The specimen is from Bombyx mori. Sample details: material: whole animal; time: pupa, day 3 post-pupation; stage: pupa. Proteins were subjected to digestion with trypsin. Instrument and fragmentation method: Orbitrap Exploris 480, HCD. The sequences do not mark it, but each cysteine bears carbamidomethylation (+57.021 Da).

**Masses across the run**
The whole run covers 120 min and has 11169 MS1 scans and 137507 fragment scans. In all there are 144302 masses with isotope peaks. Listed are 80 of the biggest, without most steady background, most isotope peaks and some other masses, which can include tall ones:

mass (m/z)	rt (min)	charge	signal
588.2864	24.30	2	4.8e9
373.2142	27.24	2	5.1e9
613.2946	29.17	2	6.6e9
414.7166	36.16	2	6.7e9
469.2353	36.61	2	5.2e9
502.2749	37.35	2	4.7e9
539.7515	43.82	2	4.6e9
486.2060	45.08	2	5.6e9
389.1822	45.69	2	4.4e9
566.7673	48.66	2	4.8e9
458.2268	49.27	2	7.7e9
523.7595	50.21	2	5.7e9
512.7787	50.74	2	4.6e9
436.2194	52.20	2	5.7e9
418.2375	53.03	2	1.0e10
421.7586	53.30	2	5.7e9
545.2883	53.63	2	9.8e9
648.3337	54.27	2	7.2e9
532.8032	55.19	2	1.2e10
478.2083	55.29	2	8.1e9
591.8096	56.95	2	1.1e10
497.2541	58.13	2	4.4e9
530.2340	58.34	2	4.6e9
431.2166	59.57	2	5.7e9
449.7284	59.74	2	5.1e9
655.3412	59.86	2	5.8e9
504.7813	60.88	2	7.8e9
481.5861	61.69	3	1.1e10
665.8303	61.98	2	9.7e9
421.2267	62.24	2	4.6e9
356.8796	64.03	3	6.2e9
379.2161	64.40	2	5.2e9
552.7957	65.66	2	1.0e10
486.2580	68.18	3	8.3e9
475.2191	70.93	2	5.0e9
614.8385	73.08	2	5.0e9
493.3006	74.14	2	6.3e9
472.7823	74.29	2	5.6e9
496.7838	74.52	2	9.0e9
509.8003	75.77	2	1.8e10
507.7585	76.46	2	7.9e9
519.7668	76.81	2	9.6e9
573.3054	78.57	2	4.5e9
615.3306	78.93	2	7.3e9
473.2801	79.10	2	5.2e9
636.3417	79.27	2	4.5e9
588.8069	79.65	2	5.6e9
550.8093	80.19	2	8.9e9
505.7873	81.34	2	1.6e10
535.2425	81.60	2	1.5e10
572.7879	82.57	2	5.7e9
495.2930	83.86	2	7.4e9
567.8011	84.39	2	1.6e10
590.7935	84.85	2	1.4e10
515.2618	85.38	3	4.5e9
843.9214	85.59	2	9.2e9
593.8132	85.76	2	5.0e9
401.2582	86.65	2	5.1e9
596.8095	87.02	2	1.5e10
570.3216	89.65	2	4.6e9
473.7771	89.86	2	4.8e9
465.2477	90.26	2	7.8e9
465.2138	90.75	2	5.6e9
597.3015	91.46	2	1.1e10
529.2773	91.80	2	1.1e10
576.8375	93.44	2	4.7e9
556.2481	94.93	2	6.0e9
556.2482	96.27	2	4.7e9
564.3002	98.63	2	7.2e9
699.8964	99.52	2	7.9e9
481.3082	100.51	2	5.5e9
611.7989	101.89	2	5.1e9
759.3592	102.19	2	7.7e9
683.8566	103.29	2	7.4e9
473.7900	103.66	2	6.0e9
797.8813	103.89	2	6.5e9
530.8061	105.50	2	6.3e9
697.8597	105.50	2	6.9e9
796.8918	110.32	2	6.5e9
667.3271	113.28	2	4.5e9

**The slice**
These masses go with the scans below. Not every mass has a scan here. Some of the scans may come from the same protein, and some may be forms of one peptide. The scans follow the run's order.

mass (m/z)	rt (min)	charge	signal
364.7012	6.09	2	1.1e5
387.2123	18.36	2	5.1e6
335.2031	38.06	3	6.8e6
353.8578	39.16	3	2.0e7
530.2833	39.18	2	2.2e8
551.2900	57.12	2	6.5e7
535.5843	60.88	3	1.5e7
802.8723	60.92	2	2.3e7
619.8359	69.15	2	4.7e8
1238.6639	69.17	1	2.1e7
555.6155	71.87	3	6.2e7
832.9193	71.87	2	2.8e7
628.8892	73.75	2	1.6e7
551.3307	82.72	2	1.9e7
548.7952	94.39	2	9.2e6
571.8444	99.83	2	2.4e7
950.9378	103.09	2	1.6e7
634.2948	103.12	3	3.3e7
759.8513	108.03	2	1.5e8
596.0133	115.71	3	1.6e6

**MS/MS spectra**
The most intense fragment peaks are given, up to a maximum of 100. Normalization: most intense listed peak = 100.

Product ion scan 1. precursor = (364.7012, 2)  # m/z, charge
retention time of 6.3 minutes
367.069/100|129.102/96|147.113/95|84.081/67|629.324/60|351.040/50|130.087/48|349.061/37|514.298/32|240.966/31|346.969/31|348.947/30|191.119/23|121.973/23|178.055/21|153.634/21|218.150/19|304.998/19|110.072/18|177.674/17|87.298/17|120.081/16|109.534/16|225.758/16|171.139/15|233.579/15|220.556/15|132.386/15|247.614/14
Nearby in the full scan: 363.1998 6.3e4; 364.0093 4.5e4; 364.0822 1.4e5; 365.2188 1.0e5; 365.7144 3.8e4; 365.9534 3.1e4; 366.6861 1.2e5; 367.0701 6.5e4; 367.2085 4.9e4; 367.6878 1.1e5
Peak labels: no ion series assigned
Proposed sequence: unassigned

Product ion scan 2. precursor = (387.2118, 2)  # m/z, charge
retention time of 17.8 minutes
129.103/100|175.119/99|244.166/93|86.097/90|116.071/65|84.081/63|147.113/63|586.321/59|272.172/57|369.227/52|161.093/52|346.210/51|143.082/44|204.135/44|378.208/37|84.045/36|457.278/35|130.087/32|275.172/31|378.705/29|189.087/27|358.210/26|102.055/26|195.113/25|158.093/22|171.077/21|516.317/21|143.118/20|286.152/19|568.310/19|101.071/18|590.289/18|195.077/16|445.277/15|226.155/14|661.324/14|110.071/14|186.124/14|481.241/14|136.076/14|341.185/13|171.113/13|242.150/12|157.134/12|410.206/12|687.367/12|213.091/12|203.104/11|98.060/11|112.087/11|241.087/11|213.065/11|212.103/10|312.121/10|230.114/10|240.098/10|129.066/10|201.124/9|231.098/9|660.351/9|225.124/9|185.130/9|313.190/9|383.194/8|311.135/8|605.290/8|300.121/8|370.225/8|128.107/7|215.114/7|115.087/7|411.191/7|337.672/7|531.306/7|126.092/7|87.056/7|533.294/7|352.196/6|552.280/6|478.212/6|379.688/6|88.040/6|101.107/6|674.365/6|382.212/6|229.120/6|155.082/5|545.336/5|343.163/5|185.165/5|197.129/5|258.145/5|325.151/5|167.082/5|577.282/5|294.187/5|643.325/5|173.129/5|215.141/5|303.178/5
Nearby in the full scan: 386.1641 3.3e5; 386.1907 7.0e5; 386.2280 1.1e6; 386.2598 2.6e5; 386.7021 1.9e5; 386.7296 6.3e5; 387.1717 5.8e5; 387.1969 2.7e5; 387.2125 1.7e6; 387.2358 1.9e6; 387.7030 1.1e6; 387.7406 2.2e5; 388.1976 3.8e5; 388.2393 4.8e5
Peak labels: 147.113: y1, 204.135: y2, 275.172: y3, 346.210: y4, 445.277: y5, 516.317: y6, 129.103: y1-H2O, 130.087: y1-NH3, 186.124: y2-H2O, 258.145: y3-NH3, 240.098: b2-H2O, 311.135: b3-H2O, 312.121: b3-NH3, 410.206: b4-H2O, 411.191: b4-NH3, 481.241: b5-H2O, 552.280: b6-H2O, 101.071: a1, 230.114: a2, 378.208: p-H2O++, 242.150: AVA internal, 313.190: AVAA internal, 84.045: imm(E-H2O), 84.081: imm(K-NH3), 101.107: imm(K), 102.055: imm(E)
Proposed sequence: QEAVAAGK [firm]
Protein: Phosphoglycerate mutase (PGLYM, Q3S2I9)

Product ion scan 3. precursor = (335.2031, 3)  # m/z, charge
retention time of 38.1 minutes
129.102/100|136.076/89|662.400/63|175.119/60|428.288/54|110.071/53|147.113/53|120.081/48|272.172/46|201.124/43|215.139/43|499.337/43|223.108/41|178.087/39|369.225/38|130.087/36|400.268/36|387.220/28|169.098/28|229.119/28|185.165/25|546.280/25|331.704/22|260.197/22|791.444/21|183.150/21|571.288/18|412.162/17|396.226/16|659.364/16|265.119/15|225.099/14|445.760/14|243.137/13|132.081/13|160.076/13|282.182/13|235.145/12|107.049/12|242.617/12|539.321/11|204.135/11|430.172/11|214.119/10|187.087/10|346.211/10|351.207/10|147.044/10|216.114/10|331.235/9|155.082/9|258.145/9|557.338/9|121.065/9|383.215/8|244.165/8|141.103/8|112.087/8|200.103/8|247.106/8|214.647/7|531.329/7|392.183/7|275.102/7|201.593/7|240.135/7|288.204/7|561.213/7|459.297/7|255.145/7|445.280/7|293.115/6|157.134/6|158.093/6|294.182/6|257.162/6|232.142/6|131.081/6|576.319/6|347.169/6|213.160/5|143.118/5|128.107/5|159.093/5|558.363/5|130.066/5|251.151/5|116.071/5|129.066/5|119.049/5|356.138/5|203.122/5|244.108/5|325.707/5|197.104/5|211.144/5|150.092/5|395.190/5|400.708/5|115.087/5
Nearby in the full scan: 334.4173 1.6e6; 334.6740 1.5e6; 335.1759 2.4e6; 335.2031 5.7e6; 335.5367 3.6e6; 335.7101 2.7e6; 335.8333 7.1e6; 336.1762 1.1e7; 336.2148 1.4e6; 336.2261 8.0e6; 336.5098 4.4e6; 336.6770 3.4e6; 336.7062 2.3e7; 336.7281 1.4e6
Peak labels: 175.119: y1, 272.172: y2, 400.268: y3, 499.337: y4, 662.400: y5, 331.704: y5++, 791.444: y6, 396.226: y6++, 445.760: y7++, 213.160: b2, 158.093: y1-NH3, 255.145: y2-NH3, 387.220: y6-H2O++, 185.165: a2, 392.183: VEY internal, 112.087: imm(R-NH3), 136.076: imm(Y)
Proposed sequence: IVEYVKPR [firm]
Protein: ACAD9/ACADV-like C-terminal domain-containing protein (A0A8R2AKN1)

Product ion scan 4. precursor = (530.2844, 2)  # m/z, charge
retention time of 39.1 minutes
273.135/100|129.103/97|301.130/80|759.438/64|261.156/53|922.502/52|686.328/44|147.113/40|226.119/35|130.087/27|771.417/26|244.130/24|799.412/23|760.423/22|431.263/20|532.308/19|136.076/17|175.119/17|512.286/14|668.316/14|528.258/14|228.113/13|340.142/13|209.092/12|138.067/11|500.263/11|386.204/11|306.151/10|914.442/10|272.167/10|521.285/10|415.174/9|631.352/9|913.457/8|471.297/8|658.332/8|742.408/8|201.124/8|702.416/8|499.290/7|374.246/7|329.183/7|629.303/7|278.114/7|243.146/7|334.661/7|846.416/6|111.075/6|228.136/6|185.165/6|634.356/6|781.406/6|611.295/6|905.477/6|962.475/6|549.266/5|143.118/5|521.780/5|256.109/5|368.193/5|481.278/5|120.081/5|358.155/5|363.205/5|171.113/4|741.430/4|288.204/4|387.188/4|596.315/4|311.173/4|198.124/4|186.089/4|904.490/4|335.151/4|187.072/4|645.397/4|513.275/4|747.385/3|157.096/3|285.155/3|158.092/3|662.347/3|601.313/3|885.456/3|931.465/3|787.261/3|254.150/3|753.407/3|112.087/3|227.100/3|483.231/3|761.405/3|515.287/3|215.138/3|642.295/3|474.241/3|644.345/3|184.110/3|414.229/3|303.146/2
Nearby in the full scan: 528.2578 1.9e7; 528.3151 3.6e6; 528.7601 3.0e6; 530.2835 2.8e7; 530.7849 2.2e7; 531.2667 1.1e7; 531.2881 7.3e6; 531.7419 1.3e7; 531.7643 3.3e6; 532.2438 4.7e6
Peak labels: 147.113: y1, 261.156: y2, 431.263: y4, 532.308: y5, 645.397: y6, 702.416: y7, 759.438: y8, 922.502: y9, 301.130: b2, 358.155: b3, 415.174: b4, 528.258: b5, 629.303: b6, 686.328: b7, 799.412: b8, 913.457: b9, 129.103: y1-H2O, 130.087: y1-NH3, 243.146: y2-H2O, 244.130: y2-NH3, 515.287: y5-NH3, 741.430: y8-H2O, 742.408: y8-NH3, 904.490: y9-H2O, 905.477: y9-NH3, 340.142: b3-H2O, 611.295: b6-H2O, 306.151: b6-H2O++, 668.316: b7-H2O, 334.661: b7-H2O++, 781.406: b8-H2O, 273.135: a2, 500.263: a5, 601.313: a6, 658.332: a7, 771.417: a8, 885.456: a9, 143.118: GL-CO internal, 171.113: GL internal, 215.138: LT internal, 228.136: LN internal, 278.114: YGG internal, 285.155: GLN internal, 329.183: GGLT internal, 386.204: TGLN internal, 136.076: imm(Y)
Proposed sequence: HYGGLTGLNK [firm]
Protein: Phosphoglycerate mutase (PGLYM, Q3S2I9)

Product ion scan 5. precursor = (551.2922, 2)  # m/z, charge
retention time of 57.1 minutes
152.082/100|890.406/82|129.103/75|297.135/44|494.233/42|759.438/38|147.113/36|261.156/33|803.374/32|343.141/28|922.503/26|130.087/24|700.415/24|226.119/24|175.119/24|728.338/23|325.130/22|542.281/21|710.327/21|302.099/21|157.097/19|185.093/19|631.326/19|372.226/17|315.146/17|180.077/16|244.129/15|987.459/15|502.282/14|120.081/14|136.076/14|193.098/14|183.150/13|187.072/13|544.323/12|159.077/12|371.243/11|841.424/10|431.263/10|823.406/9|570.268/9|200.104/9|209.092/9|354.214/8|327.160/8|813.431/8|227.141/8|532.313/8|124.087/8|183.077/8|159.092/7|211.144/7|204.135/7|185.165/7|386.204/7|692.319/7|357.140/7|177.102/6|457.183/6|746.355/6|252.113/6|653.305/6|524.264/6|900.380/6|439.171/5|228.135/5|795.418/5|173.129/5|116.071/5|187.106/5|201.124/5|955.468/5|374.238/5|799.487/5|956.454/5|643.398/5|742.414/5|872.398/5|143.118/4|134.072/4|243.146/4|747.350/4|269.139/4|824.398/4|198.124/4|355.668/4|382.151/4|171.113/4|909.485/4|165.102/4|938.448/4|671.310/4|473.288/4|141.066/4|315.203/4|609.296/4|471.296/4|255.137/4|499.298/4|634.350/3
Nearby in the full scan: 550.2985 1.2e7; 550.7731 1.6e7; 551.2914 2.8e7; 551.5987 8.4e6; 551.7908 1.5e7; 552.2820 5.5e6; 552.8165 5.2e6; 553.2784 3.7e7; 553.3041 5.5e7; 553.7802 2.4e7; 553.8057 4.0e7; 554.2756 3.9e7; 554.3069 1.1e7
Relative to scan 4, the neutral mass is about 42.02 Da heavier. Shared peaks include that scan's y1, y2, y4, y5, y8 and y9. Moved by the same mass: that scan's b2 to 343.141, b4 to 457.183, b5 to 570.268, b6 to 671.310, b7 to 728.338.
Peak labels: 147.113: y1, 261.156: y2, 374.238: y3, 431.263: y4, 532.313: y5, 759.438: y8, 922.503: y9, 180.077: b1, 343.141: b2, 457.183: b4, 570.268: b5, 671.310: b6, 728.338: b7, 841.424: b8, 955.468: b9, 129.103: y1-H2O, 130.087: y1-NH3, 243.146: y2-H2O, 244.129: y2-NH3, 742.414: y8-NH3, 325.130: b2-H2O, 382.151: b3-H2O, 439.171: b4-H2O, 653.305: b6-H2O, 327.160: b6-H2O++, 710.327: b7-H2O, 355.668: b7-H2O++, 823.406: b8-H2O, 938.448: b9-NH3, 152.082: a1, 315.146: a2, 813.431: a8, 542.281: p-H2O++, 228.135: GGL internal, 386.204: TGLN internal, 136.076: imm(Y)
Proposed sequence: [Acetyl]-HYGGLTGLNK [fair]
Protein: Phosphoglycerate mutase (PGLYM, Q3S2I9), if the peptide is right

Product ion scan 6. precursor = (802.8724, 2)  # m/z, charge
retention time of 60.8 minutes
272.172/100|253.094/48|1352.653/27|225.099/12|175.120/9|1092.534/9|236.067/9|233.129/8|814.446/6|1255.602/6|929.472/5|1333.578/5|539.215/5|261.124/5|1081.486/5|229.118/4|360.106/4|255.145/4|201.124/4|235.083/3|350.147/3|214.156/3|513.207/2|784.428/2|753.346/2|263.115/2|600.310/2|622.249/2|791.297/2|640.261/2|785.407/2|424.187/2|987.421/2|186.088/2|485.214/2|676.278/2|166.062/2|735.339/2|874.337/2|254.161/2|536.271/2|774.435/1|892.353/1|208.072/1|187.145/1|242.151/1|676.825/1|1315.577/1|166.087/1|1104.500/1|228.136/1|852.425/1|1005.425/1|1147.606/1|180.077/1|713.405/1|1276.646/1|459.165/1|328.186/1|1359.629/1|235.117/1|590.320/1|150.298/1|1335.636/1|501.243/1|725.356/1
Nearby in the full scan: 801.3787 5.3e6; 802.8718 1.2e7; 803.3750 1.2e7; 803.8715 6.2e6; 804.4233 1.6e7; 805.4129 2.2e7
Peak labels: 175.120: y1, 272.172: y2, 501.243: y4, 600.310: y5, 713.405: y6, 814.446: y7, 929.472: y8, 1092.534: y9, 1255.602: y10, 1352.653: y11, 676.825: y11++, 253.094: b2, 350.147: b3, 513.207: b4, 676.278: b5, 791.297: b6, 892.353: b7, 1005.425: b8, 1104.500: b9, 1333.578: b11, 254.161: y2-H2O, 255.145: y2-NH3, 1335.636: y11-NH3, 235.083: b2-H2O, 874.337: b7-H2O, 987.421: b8-H2O, 1315.577: b11-H2O, 225.099: a2, 485.214: a4, 233.129: PY-CO internal, 261.124: PY internal, 424.187: PYY internal, 539.215: PYYD internal, 640.261: PYYDT internal, 753.346: PYYDTI internal
Proposed sequence: DHPYYDTIVNDPR [firm]
Protein: Phosphoglycerate mutase (PGLYM, Q3S2I9)

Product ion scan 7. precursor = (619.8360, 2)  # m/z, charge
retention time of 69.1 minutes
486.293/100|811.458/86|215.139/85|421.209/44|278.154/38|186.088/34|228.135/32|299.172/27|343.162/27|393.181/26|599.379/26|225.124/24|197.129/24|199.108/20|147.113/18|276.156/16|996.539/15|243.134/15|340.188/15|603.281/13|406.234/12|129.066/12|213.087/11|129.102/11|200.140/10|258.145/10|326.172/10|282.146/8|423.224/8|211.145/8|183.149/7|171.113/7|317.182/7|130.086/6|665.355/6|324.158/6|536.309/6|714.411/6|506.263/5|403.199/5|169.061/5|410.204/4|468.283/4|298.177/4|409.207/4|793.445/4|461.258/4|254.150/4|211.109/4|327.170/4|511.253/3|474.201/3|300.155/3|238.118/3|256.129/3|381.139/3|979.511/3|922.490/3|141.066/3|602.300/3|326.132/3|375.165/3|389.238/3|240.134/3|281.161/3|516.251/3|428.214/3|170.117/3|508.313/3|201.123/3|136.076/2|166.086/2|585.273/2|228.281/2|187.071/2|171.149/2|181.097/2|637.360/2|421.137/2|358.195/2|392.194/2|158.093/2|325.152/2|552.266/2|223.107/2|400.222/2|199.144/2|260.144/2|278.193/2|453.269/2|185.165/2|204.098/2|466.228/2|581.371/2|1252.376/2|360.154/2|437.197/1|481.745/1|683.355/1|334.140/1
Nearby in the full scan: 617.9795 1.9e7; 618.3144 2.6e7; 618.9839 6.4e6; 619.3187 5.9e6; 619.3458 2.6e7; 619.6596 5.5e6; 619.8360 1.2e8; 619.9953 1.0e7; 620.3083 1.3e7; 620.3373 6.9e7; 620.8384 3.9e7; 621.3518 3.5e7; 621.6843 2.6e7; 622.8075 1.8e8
Peak labels: 147.113: y1, 276.156: y2, 389.238: y3, 486.293: y4, 599.379: y5, 714.411: y6, 811.458: y7, 406.234: y7++, 996.539: y9, 243.134: b2, 300.155: b3, 428.214: b4, 129.102: y1-H2O, 130.086: y1-NH3, 258.145: y2-H2O, 468.283: y4-H2O, 581.371: y5-H2O, 793.445: y7-H2O, 922.490: y8-NH3, 461.258: y8-H2O++, 979.511: y9-NH3, 225.124: b2-H2O, 282.146: b3-H2O, 410.204: b4-H2O, 215.139: a2, 400.222: a4, 158.093: GQ-CO internal, 171.113: IG internal, 183.149: IP-CO internal, 186.088: GQ internal, 211.145: IP internal, 213.087: PD internal, 299.172: IGQ internal, 326.172: PDI internal, 340.188: PIE internal, 423.224: PDIP internal, 453.269: IPIE internal, 536.309: PDIPI internal, 665.355: PDIPIE internal
Proposed sequence: EIGQPDIPIEK [firm]
Protein: Phosphoglycerate mutase (PGLYM, Q3S2I9)

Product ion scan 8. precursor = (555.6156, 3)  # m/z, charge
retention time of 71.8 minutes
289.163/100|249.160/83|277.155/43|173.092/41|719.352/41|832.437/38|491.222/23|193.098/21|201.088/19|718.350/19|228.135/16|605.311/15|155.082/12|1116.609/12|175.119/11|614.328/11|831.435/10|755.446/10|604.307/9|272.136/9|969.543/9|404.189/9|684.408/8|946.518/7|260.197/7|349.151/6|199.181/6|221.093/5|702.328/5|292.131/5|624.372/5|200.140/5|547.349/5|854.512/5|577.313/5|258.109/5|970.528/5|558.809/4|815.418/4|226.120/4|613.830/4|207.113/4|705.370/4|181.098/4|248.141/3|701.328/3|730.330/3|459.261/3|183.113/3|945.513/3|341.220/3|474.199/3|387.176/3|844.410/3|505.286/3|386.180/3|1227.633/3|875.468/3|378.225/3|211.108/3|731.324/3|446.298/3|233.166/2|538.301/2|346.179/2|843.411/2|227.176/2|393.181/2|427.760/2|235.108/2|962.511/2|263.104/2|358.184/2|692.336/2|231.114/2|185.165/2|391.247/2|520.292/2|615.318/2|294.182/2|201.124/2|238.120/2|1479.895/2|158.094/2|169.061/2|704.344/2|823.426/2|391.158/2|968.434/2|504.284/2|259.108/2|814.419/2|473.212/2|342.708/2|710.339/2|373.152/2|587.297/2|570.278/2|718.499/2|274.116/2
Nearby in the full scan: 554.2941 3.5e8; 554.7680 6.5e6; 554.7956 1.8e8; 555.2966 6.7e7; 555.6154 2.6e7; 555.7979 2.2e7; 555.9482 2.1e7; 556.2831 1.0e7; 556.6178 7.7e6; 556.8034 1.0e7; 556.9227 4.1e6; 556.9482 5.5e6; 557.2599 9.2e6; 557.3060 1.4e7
Peak labels: 260.197: y2, 446.298: y4, 547.349: y5, 684.408: y6, 342.708: y6++, 755.446: y7, 378.225: y7++, 854.512: y8, 427.760: y8++, 969.543: y9, 1116.609: y10, 558.809: y10++, 201.088: b2, 258.109: b3, 1227.633: y11-NH3, 613.830: y11-H2O++, 614.328: y11-NH3++, 173.092: a2
Proposed sequence: AEGYQFDVAHTSVLK [firm]
Protein: Phosphoglycerate mutase (PGLYM, Q3S2I9)

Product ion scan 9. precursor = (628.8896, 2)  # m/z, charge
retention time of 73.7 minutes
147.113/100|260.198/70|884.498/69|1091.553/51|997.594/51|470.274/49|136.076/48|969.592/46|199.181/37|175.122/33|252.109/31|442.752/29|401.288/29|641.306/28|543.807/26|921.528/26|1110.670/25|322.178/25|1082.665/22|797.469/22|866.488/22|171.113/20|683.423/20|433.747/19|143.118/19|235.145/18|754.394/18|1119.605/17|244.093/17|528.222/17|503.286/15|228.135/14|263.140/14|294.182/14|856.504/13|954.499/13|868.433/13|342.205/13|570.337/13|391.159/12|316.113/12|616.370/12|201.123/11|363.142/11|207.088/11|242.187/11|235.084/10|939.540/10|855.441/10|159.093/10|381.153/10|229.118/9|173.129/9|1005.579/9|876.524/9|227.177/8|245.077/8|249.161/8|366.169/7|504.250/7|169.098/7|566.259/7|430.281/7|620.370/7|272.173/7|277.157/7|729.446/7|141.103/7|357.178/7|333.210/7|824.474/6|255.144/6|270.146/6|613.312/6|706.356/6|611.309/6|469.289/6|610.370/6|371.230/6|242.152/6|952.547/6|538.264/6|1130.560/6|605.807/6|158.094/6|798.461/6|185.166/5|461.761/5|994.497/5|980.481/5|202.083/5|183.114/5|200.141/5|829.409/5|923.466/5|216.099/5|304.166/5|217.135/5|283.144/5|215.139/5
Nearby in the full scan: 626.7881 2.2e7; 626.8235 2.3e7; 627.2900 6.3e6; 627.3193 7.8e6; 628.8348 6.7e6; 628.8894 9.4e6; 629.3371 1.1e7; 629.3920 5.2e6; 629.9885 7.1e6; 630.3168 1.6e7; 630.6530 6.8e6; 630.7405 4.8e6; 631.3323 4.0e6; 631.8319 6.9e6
Peak labels: 147.113: y1, 260.198: y2, 469.289: b4, 570.337: b5, 683.423: b6, 797.469: b7, 884.498: b8, 442.752: b8++, 1110.670: b10, 242.187: y2-H2O, 1082.665: y10-H2O, 277.157: b5-NH3++, 333.210: b6-H2O++, 866.488: b8-H2O, 433.747: b8-H2O++, 856.504: a8, 620.370: p-NH3++
Proposed sequence: RAQITLNSILK [firm]
Protein: Phosphoglycerate mutase (PGLYM, Q3S2I9)
Apparently also in the isolation window: HNEFILNELK, charge 2, m/z 628.84; its peaks: 252.109: b2, 381.153: b3, 503.286: y4, 528.222: b4, 616.370: y5, 641.306: b5, 754.394: b6, 868.433: b7, 876.524: y7, 1119.605: y9

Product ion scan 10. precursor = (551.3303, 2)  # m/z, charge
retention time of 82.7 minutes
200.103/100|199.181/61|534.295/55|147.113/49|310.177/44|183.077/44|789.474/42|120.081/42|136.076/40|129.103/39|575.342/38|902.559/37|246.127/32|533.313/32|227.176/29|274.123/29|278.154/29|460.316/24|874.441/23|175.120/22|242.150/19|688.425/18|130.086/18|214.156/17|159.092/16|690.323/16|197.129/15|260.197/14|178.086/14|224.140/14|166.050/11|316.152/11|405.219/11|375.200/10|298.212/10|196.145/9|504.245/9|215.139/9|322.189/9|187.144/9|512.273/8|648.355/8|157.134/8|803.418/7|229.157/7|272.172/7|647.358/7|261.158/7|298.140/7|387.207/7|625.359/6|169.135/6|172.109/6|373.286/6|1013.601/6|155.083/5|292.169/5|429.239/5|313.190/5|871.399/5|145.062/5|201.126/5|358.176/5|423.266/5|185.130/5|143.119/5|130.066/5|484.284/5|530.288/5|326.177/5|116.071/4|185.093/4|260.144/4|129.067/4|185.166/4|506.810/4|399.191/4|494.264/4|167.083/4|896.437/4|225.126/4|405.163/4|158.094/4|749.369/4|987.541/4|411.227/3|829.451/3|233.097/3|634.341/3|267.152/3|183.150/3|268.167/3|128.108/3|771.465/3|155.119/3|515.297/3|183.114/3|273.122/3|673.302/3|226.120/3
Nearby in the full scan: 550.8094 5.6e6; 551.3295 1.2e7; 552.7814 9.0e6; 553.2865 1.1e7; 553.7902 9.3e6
Peak labels: 147.113: y1, 260.197: y2, 373.286: y3, 460.316: y4, 575.342: y5, 688.425: y6, 789.474: y7, 902.559: y8, 200.103: b2, 313.190: b3, 129.103: y1-H2O, 130.086: y1-NH3, 771.465: y7-H2O, 506.810: y9-H2O++, 183.077: b2-NH3, 172.109: a2, 298.140: LN[Deamidated]S-H2O internal, 316.152: LN[Deamidated]S internal, 429.239: LN[Deamidated]SI internal
Proposed sequence: AQITLN[Deamidated]SILK [firm]
Protein: Phosphoglycerate mutase (PGLYM, Q3S2I9)

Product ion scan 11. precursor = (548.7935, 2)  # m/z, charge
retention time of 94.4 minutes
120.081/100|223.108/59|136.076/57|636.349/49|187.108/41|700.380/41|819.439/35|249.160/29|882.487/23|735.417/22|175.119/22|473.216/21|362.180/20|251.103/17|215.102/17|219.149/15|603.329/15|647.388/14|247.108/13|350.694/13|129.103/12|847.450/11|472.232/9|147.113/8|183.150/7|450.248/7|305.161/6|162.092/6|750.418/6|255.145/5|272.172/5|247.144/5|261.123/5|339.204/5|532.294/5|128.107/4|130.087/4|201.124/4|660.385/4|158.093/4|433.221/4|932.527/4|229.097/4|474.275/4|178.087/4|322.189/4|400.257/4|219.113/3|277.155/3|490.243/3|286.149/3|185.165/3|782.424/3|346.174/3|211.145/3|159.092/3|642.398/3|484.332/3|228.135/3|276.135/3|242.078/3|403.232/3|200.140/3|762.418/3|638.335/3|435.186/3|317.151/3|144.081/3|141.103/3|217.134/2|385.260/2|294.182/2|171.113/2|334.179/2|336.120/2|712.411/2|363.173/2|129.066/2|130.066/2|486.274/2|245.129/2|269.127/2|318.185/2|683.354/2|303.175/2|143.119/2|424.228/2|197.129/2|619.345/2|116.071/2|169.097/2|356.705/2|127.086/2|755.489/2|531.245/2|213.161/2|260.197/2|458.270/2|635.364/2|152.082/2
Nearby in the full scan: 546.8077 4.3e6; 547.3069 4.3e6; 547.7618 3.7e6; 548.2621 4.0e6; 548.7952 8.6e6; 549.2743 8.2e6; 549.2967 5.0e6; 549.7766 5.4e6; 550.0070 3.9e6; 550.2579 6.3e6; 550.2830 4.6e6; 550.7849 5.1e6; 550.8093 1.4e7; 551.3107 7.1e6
Peak labels: 175.119: y1, 303.175: y2, 450.248: y3, 636.349: y5, 735.417: y6, 882.487: y7, 215.102: b2, 158.093: y1-NH3, 286.149: y2-NH3, 433.221: y3-NH3, 532.294: y4-NH3, 187.108: a2, 334.179: a3, 120.081: imm(F)
Proposed sequence: DVFVSVFQR [good]
Protein: ACAD9/ACADV-like C-terminal domain-containing protein (A0A8R2AKN1)

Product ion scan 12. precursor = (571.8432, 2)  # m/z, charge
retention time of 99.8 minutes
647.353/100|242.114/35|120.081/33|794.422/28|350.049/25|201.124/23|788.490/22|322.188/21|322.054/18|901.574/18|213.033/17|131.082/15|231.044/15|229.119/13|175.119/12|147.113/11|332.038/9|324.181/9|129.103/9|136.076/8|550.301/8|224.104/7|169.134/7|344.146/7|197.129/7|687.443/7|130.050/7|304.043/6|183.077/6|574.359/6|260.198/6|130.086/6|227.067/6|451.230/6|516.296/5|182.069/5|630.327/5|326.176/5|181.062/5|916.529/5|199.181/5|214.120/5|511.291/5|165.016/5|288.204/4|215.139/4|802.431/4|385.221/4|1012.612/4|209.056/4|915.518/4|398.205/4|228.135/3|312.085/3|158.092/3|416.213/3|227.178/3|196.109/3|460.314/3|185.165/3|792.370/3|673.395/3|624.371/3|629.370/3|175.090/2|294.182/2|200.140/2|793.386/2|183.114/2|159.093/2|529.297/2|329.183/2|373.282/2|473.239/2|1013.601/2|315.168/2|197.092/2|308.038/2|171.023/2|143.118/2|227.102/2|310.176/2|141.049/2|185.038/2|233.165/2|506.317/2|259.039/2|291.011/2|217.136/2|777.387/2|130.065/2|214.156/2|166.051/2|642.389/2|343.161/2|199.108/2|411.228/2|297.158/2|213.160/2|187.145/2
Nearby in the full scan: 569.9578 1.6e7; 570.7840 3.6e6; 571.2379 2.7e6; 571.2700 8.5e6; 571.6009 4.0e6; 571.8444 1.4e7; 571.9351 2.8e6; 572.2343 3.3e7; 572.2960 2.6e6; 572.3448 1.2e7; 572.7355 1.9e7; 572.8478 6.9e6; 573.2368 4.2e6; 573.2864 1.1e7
Against scan 10, the neutral mass is about 41.03 Da heavier. Shared peaks include scan 10's y1, y2, y3 and y4.
Peak labels: 147.113: y1, 260.198: y2, 373.282: y3, 460.314: y4, 574.359: y5, 687.443: y6, 788.490: y7, 901.574: y8, 242.114: b2, 129.103: y1-H2O, 130.086: y1-NH3, 1012.612: y9-NH3, 506.317: y9-H2O++, 224.104: b2-H2O, 214.120: a2
Proposed sequence: [Acetyl]-AQITLNSILK [good]
Protein: Phosphoglycerate mutase (PGLYM, Q3S2I9)

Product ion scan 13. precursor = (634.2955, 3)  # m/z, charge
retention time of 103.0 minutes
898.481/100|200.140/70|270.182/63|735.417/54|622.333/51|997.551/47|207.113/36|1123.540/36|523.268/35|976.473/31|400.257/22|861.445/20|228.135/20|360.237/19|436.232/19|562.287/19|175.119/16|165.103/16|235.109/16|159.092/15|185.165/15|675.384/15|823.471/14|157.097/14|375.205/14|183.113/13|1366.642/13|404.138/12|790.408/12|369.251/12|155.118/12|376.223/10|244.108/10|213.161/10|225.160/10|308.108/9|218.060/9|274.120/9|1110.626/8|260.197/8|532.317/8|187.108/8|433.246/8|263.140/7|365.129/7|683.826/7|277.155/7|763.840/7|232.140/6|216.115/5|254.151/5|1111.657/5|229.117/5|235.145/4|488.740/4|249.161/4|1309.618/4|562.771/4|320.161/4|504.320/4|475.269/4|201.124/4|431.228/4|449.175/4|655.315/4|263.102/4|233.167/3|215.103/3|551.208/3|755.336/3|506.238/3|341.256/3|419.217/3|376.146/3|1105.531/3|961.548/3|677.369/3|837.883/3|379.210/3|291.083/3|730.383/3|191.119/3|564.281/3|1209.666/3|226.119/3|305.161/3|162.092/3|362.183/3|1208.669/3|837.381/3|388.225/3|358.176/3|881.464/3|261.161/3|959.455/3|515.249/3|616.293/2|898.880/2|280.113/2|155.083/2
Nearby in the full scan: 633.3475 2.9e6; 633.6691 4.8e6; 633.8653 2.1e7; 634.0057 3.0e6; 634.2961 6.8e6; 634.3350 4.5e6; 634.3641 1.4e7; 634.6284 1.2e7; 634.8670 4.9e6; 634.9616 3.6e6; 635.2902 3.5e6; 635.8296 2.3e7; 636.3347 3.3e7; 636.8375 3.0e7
Peak labels: 175.119: y1, 232.140: y2, 360.237: y3, 675.384: y6, 790.408: y7, 861.445: y8, 431.228: y8++, 976.473: y9, 488.740: y9++, 1123.540: y10, 1309.618: y11, 655.315: y11++, 1366.642: y12, 683.826: y12++, 763.840: y13++, 837.381: y14++, 228.135: b2, 375.205: b3, 959.455: y9-NH3, 1105.531: y10-H2O, 358.176: b3-NH3, 200.140: a2, 365.129: FCG internal, 404.138: CGW internal, 551.208: FCGW internal, 159.092: imm(W), 837.883: y14++ 13C
Proposed sequence: NLFCGWFDADLSDKGR [firm]
Protein: Phosphoglycerate mutase (PGLYM, Q3S2I9)

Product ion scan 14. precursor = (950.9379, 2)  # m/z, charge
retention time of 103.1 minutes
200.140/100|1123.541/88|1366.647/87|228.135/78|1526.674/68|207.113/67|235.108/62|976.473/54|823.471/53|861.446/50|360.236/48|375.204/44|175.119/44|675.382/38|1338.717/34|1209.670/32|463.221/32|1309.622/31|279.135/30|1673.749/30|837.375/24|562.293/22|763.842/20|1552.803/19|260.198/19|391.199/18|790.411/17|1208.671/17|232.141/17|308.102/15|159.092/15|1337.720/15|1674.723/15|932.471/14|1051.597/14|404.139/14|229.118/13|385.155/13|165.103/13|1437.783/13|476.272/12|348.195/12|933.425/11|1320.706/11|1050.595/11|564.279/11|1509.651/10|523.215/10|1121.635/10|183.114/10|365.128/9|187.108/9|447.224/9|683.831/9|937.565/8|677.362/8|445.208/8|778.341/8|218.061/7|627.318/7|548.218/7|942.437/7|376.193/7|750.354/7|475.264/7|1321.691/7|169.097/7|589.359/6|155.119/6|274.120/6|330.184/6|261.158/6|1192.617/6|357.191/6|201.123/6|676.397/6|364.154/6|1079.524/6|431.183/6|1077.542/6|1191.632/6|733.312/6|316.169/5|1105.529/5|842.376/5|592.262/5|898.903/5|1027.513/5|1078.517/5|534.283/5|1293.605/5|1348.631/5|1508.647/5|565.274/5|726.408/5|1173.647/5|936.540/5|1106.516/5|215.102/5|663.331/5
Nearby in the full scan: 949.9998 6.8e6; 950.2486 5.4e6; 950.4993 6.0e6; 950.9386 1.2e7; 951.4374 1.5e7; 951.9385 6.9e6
The same neutral mass as scan 13, in a different charge state and at about the same time. The peaks in common include scan 13's y8, y9, y10, y11, y12, y12++, y13++ and y14++.
Peak labels: 175.119: y1, 232.141: y2, 360.236: y3, 475.264: y4, 562.293: y5, 675.382: y6, 790.411: y7, 861.446: y8, 976.473: y9, 1123.541: y10, 1309.622: y11, 1366.647: y12, 683.831: y12++, 1526.674: y13, 763.842: y13++, 1673.749: y14, 837.375: y14++, 228.135: b2, 375.204: b3, 592.262: b5, 778.341: b6, 1105.529: y10-H2O, 1106.516: y10-NH3, 1348.631: y12-H2O, 1509.651: y13-NH3, 357.191: b3-H2O, 200.140: a2, 183.114: LS-H2O internal, 201.123: LS internal, 218.061: CG internal, 229.118: DL internal, 365.128: FCG internal, 404.139: CGW internal, 159.092: imm(W)
Proposed sequence: NLFCGWFDADLSDKGR [firm]
Protein: Phosphoglycerate mutase (PGLYM, Q3S2I9)
Apparently also in the isolation window: SFLDVESANLPHLTDLK, charge 2, m/z 950.00; its peaks: 235.108: b2, 260.198: y2, 348.195: b3, 463.221: b4, 476.272: y4, 589.359: y5, 823.471: y7, 1050.595: y9, 1121.635: y10, 1208.671: y11, 1337.720: y12

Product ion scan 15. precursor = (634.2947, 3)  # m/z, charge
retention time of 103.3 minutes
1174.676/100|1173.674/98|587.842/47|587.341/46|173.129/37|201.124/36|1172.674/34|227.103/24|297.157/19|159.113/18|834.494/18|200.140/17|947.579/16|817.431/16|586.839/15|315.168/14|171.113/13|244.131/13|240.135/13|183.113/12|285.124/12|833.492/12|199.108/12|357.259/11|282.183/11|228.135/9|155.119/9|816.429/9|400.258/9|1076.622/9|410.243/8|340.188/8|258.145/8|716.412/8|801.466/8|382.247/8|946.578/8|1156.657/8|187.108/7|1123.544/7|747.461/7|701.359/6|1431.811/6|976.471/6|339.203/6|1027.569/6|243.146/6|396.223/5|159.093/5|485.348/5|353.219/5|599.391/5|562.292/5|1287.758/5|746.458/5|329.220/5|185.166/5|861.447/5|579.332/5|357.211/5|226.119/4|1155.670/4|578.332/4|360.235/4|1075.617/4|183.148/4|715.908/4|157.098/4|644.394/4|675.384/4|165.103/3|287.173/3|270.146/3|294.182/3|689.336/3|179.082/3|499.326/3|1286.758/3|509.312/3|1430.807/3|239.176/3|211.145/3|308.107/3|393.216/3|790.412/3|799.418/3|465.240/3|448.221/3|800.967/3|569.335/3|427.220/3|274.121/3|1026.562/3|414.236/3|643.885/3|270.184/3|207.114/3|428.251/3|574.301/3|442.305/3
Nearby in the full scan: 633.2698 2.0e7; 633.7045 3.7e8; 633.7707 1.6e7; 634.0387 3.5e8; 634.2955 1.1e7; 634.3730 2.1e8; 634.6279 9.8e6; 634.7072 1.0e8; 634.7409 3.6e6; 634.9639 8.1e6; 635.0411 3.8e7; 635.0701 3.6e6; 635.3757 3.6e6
Same neutral mass as scan 14, in a different charge state and at about the same time. Recurring here: scan 14's b2, y3, y5, y6, y7, y8, y9 and y10.
Peak labels: 360.235: y3, 562.292: y5, 675.384: y6, 790.412: y7, 861.447: y8, 976.471: y9, 1123.544: y10, 228.135: b2, 200.140: a2, 159.093: imm(W)
Proposed sequence: NLFCGWFDADLSDKGR [good]
Protein: Phosphoglycerate mutase (PGLYM, Q3S2I9)
Apparently also in the isolation window: LSVGLGSIPELSFNKPIK, charge 3, m/z 633.71; its peaks: 201.124: b2, 485.348: y4, 599.391: y5, 746.458: y6, 833.492: y7, 946.578: y8, 1075.617: y9, 1172.674: y10

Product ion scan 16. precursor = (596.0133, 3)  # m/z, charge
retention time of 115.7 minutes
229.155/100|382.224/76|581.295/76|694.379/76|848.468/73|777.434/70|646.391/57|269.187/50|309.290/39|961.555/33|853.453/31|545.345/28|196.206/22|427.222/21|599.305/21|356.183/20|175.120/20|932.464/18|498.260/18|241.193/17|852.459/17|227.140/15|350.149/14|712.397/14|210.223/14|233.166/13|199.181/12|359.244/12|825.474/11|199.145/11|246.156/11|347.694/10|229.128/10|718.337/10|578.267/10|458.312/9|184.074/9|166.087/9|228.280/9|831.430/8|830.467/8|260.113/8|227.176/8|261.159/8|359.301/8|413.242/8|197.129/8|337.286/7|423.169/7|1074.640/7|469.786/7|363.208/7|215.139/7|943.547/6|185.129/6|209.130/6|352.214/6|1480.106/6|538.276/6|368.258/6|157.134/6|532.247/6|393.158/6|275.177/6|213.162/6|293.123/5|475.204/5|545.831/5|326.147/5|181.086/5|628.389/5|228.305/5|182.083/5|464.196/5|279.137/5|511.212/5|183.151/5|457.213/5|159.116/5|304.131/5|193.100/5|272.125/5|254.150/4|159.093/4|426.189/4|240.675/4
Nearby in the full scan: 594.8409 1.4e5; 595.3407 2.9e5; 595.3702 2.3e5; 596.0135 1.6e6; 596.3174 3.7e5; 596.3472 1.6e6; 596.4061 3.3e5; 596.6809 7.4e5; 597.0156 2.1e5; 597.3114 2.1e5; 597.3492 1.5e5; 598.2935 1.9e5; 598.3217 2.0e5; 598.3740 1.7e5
Peak labels: 175.120: y1, 246.156: y2, 359.244: y3, 458.312: y4, 545.345: y5, 646.391: y6, 777.434: y7, 848.468: y8, 961.555: y9, 1074.640: y10, 227.140: b2, 356.183: b3, 427.222: b4, 498.260: b5, 599.305: b6, 712.397: b7, 825.474: b8, 229.128: y2-NH3, 628.389: y6-H2O, 830.467: y8-H2O, 943.547: y9-H2O, 209.130: b2-H2O, 581.295: b6-H2O, 694.379: b7-H2O, 199.145: a2, 157.134: LA-CO internal, 185.129: LA internal, 197.129: TL-H2O internal, 199.181: LI-CO internal, 213.162: VL internal, 215.139: TL internal, 227.176: LI internal, 272.125: AEA internal
Proposed sequence: [Acetyl]-LAEAATLILAMTSVLAR [fair]
Protein: ACAD9/ACADV-like C-terminal domain-containing protein (A0A8R2AKN1), if the peptide is right

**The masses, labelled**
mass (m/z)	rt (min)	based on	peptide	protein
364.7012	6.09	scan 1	unlabelled	-
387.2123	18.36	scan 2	QEAVAAGK	PGLYM
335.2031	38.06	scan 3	IVEYVKPR	ACAD9/ACADV-like C-terminal domain-containing protein (A0A8R2AKN1)
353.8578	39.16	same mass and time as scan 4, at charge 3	HYGGLTGLNK	PGLYM
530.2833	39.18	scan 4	HYGGLTGLNK	PGLYM
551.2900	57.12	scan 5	[Acetyl]-HYGGLTGLNK (uncertain)	PGLYM, if the peptide is right
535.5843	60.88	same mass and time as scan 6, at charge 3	DHPYYDTIVNDPR	PGLYM
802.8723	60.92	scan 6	DHPYYDTIVNDPR	PGLYM
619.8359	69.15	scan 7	EIGQPDIPIEK	PGLYM
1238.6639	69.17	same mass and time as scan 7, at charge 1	EIGQPDIPIEK	PGLYM
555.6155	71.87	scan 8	AEGYQFDVAHTSVLK	PGLYM
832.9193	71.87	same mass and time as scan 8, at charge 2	AEGYQFDVAHTSVLK	PGLYM
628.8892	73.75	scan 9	RAQITLNSILK	PGLYM
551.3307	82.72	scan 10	AQITLN[Deamidated]SILK	PGLYM
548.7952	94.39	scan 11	DVFVSVFQR	ACAD9/ACADV-like C-terminal domain-containing protein (A0A8R2AKN1)
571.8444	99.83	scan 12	[Acetyl]-AQITLNSILK	PGLYM
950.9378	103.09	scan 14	NLFCGWFDADLSDKGR	PGLYM
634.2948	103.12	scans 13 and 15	NLFCGWFDADLSDKGR	PGLYM
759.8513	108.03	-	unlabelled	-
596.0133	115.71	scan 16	[Acetyl]-LAEAATLILAMTSVLAR (uncertain)	ACAD9/ACADV-like C-terminal domain-containing protein (A0A8R2AKN1), if the peptide is right

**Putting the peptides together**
- Scans 2, 4, 6, 7, 8, 9, 10, 12, 13, 14 and 15: 8 peptides of Phosphoglycerate mutase (PGLYM, Q3S2I9). These scans cover residues 21-44, 48-84, 92-101 and 130-142 of its 255 residues. Scan 5 may belong here too.
- Scans 3 and 11: 2 peptides of ACAD9/ACADV-like C-terminal domain-containing protein (A0A8R2AKN1). These scans cover residues 69-77 and 311-318 of its 608 residues. Scan 16 may belong here too.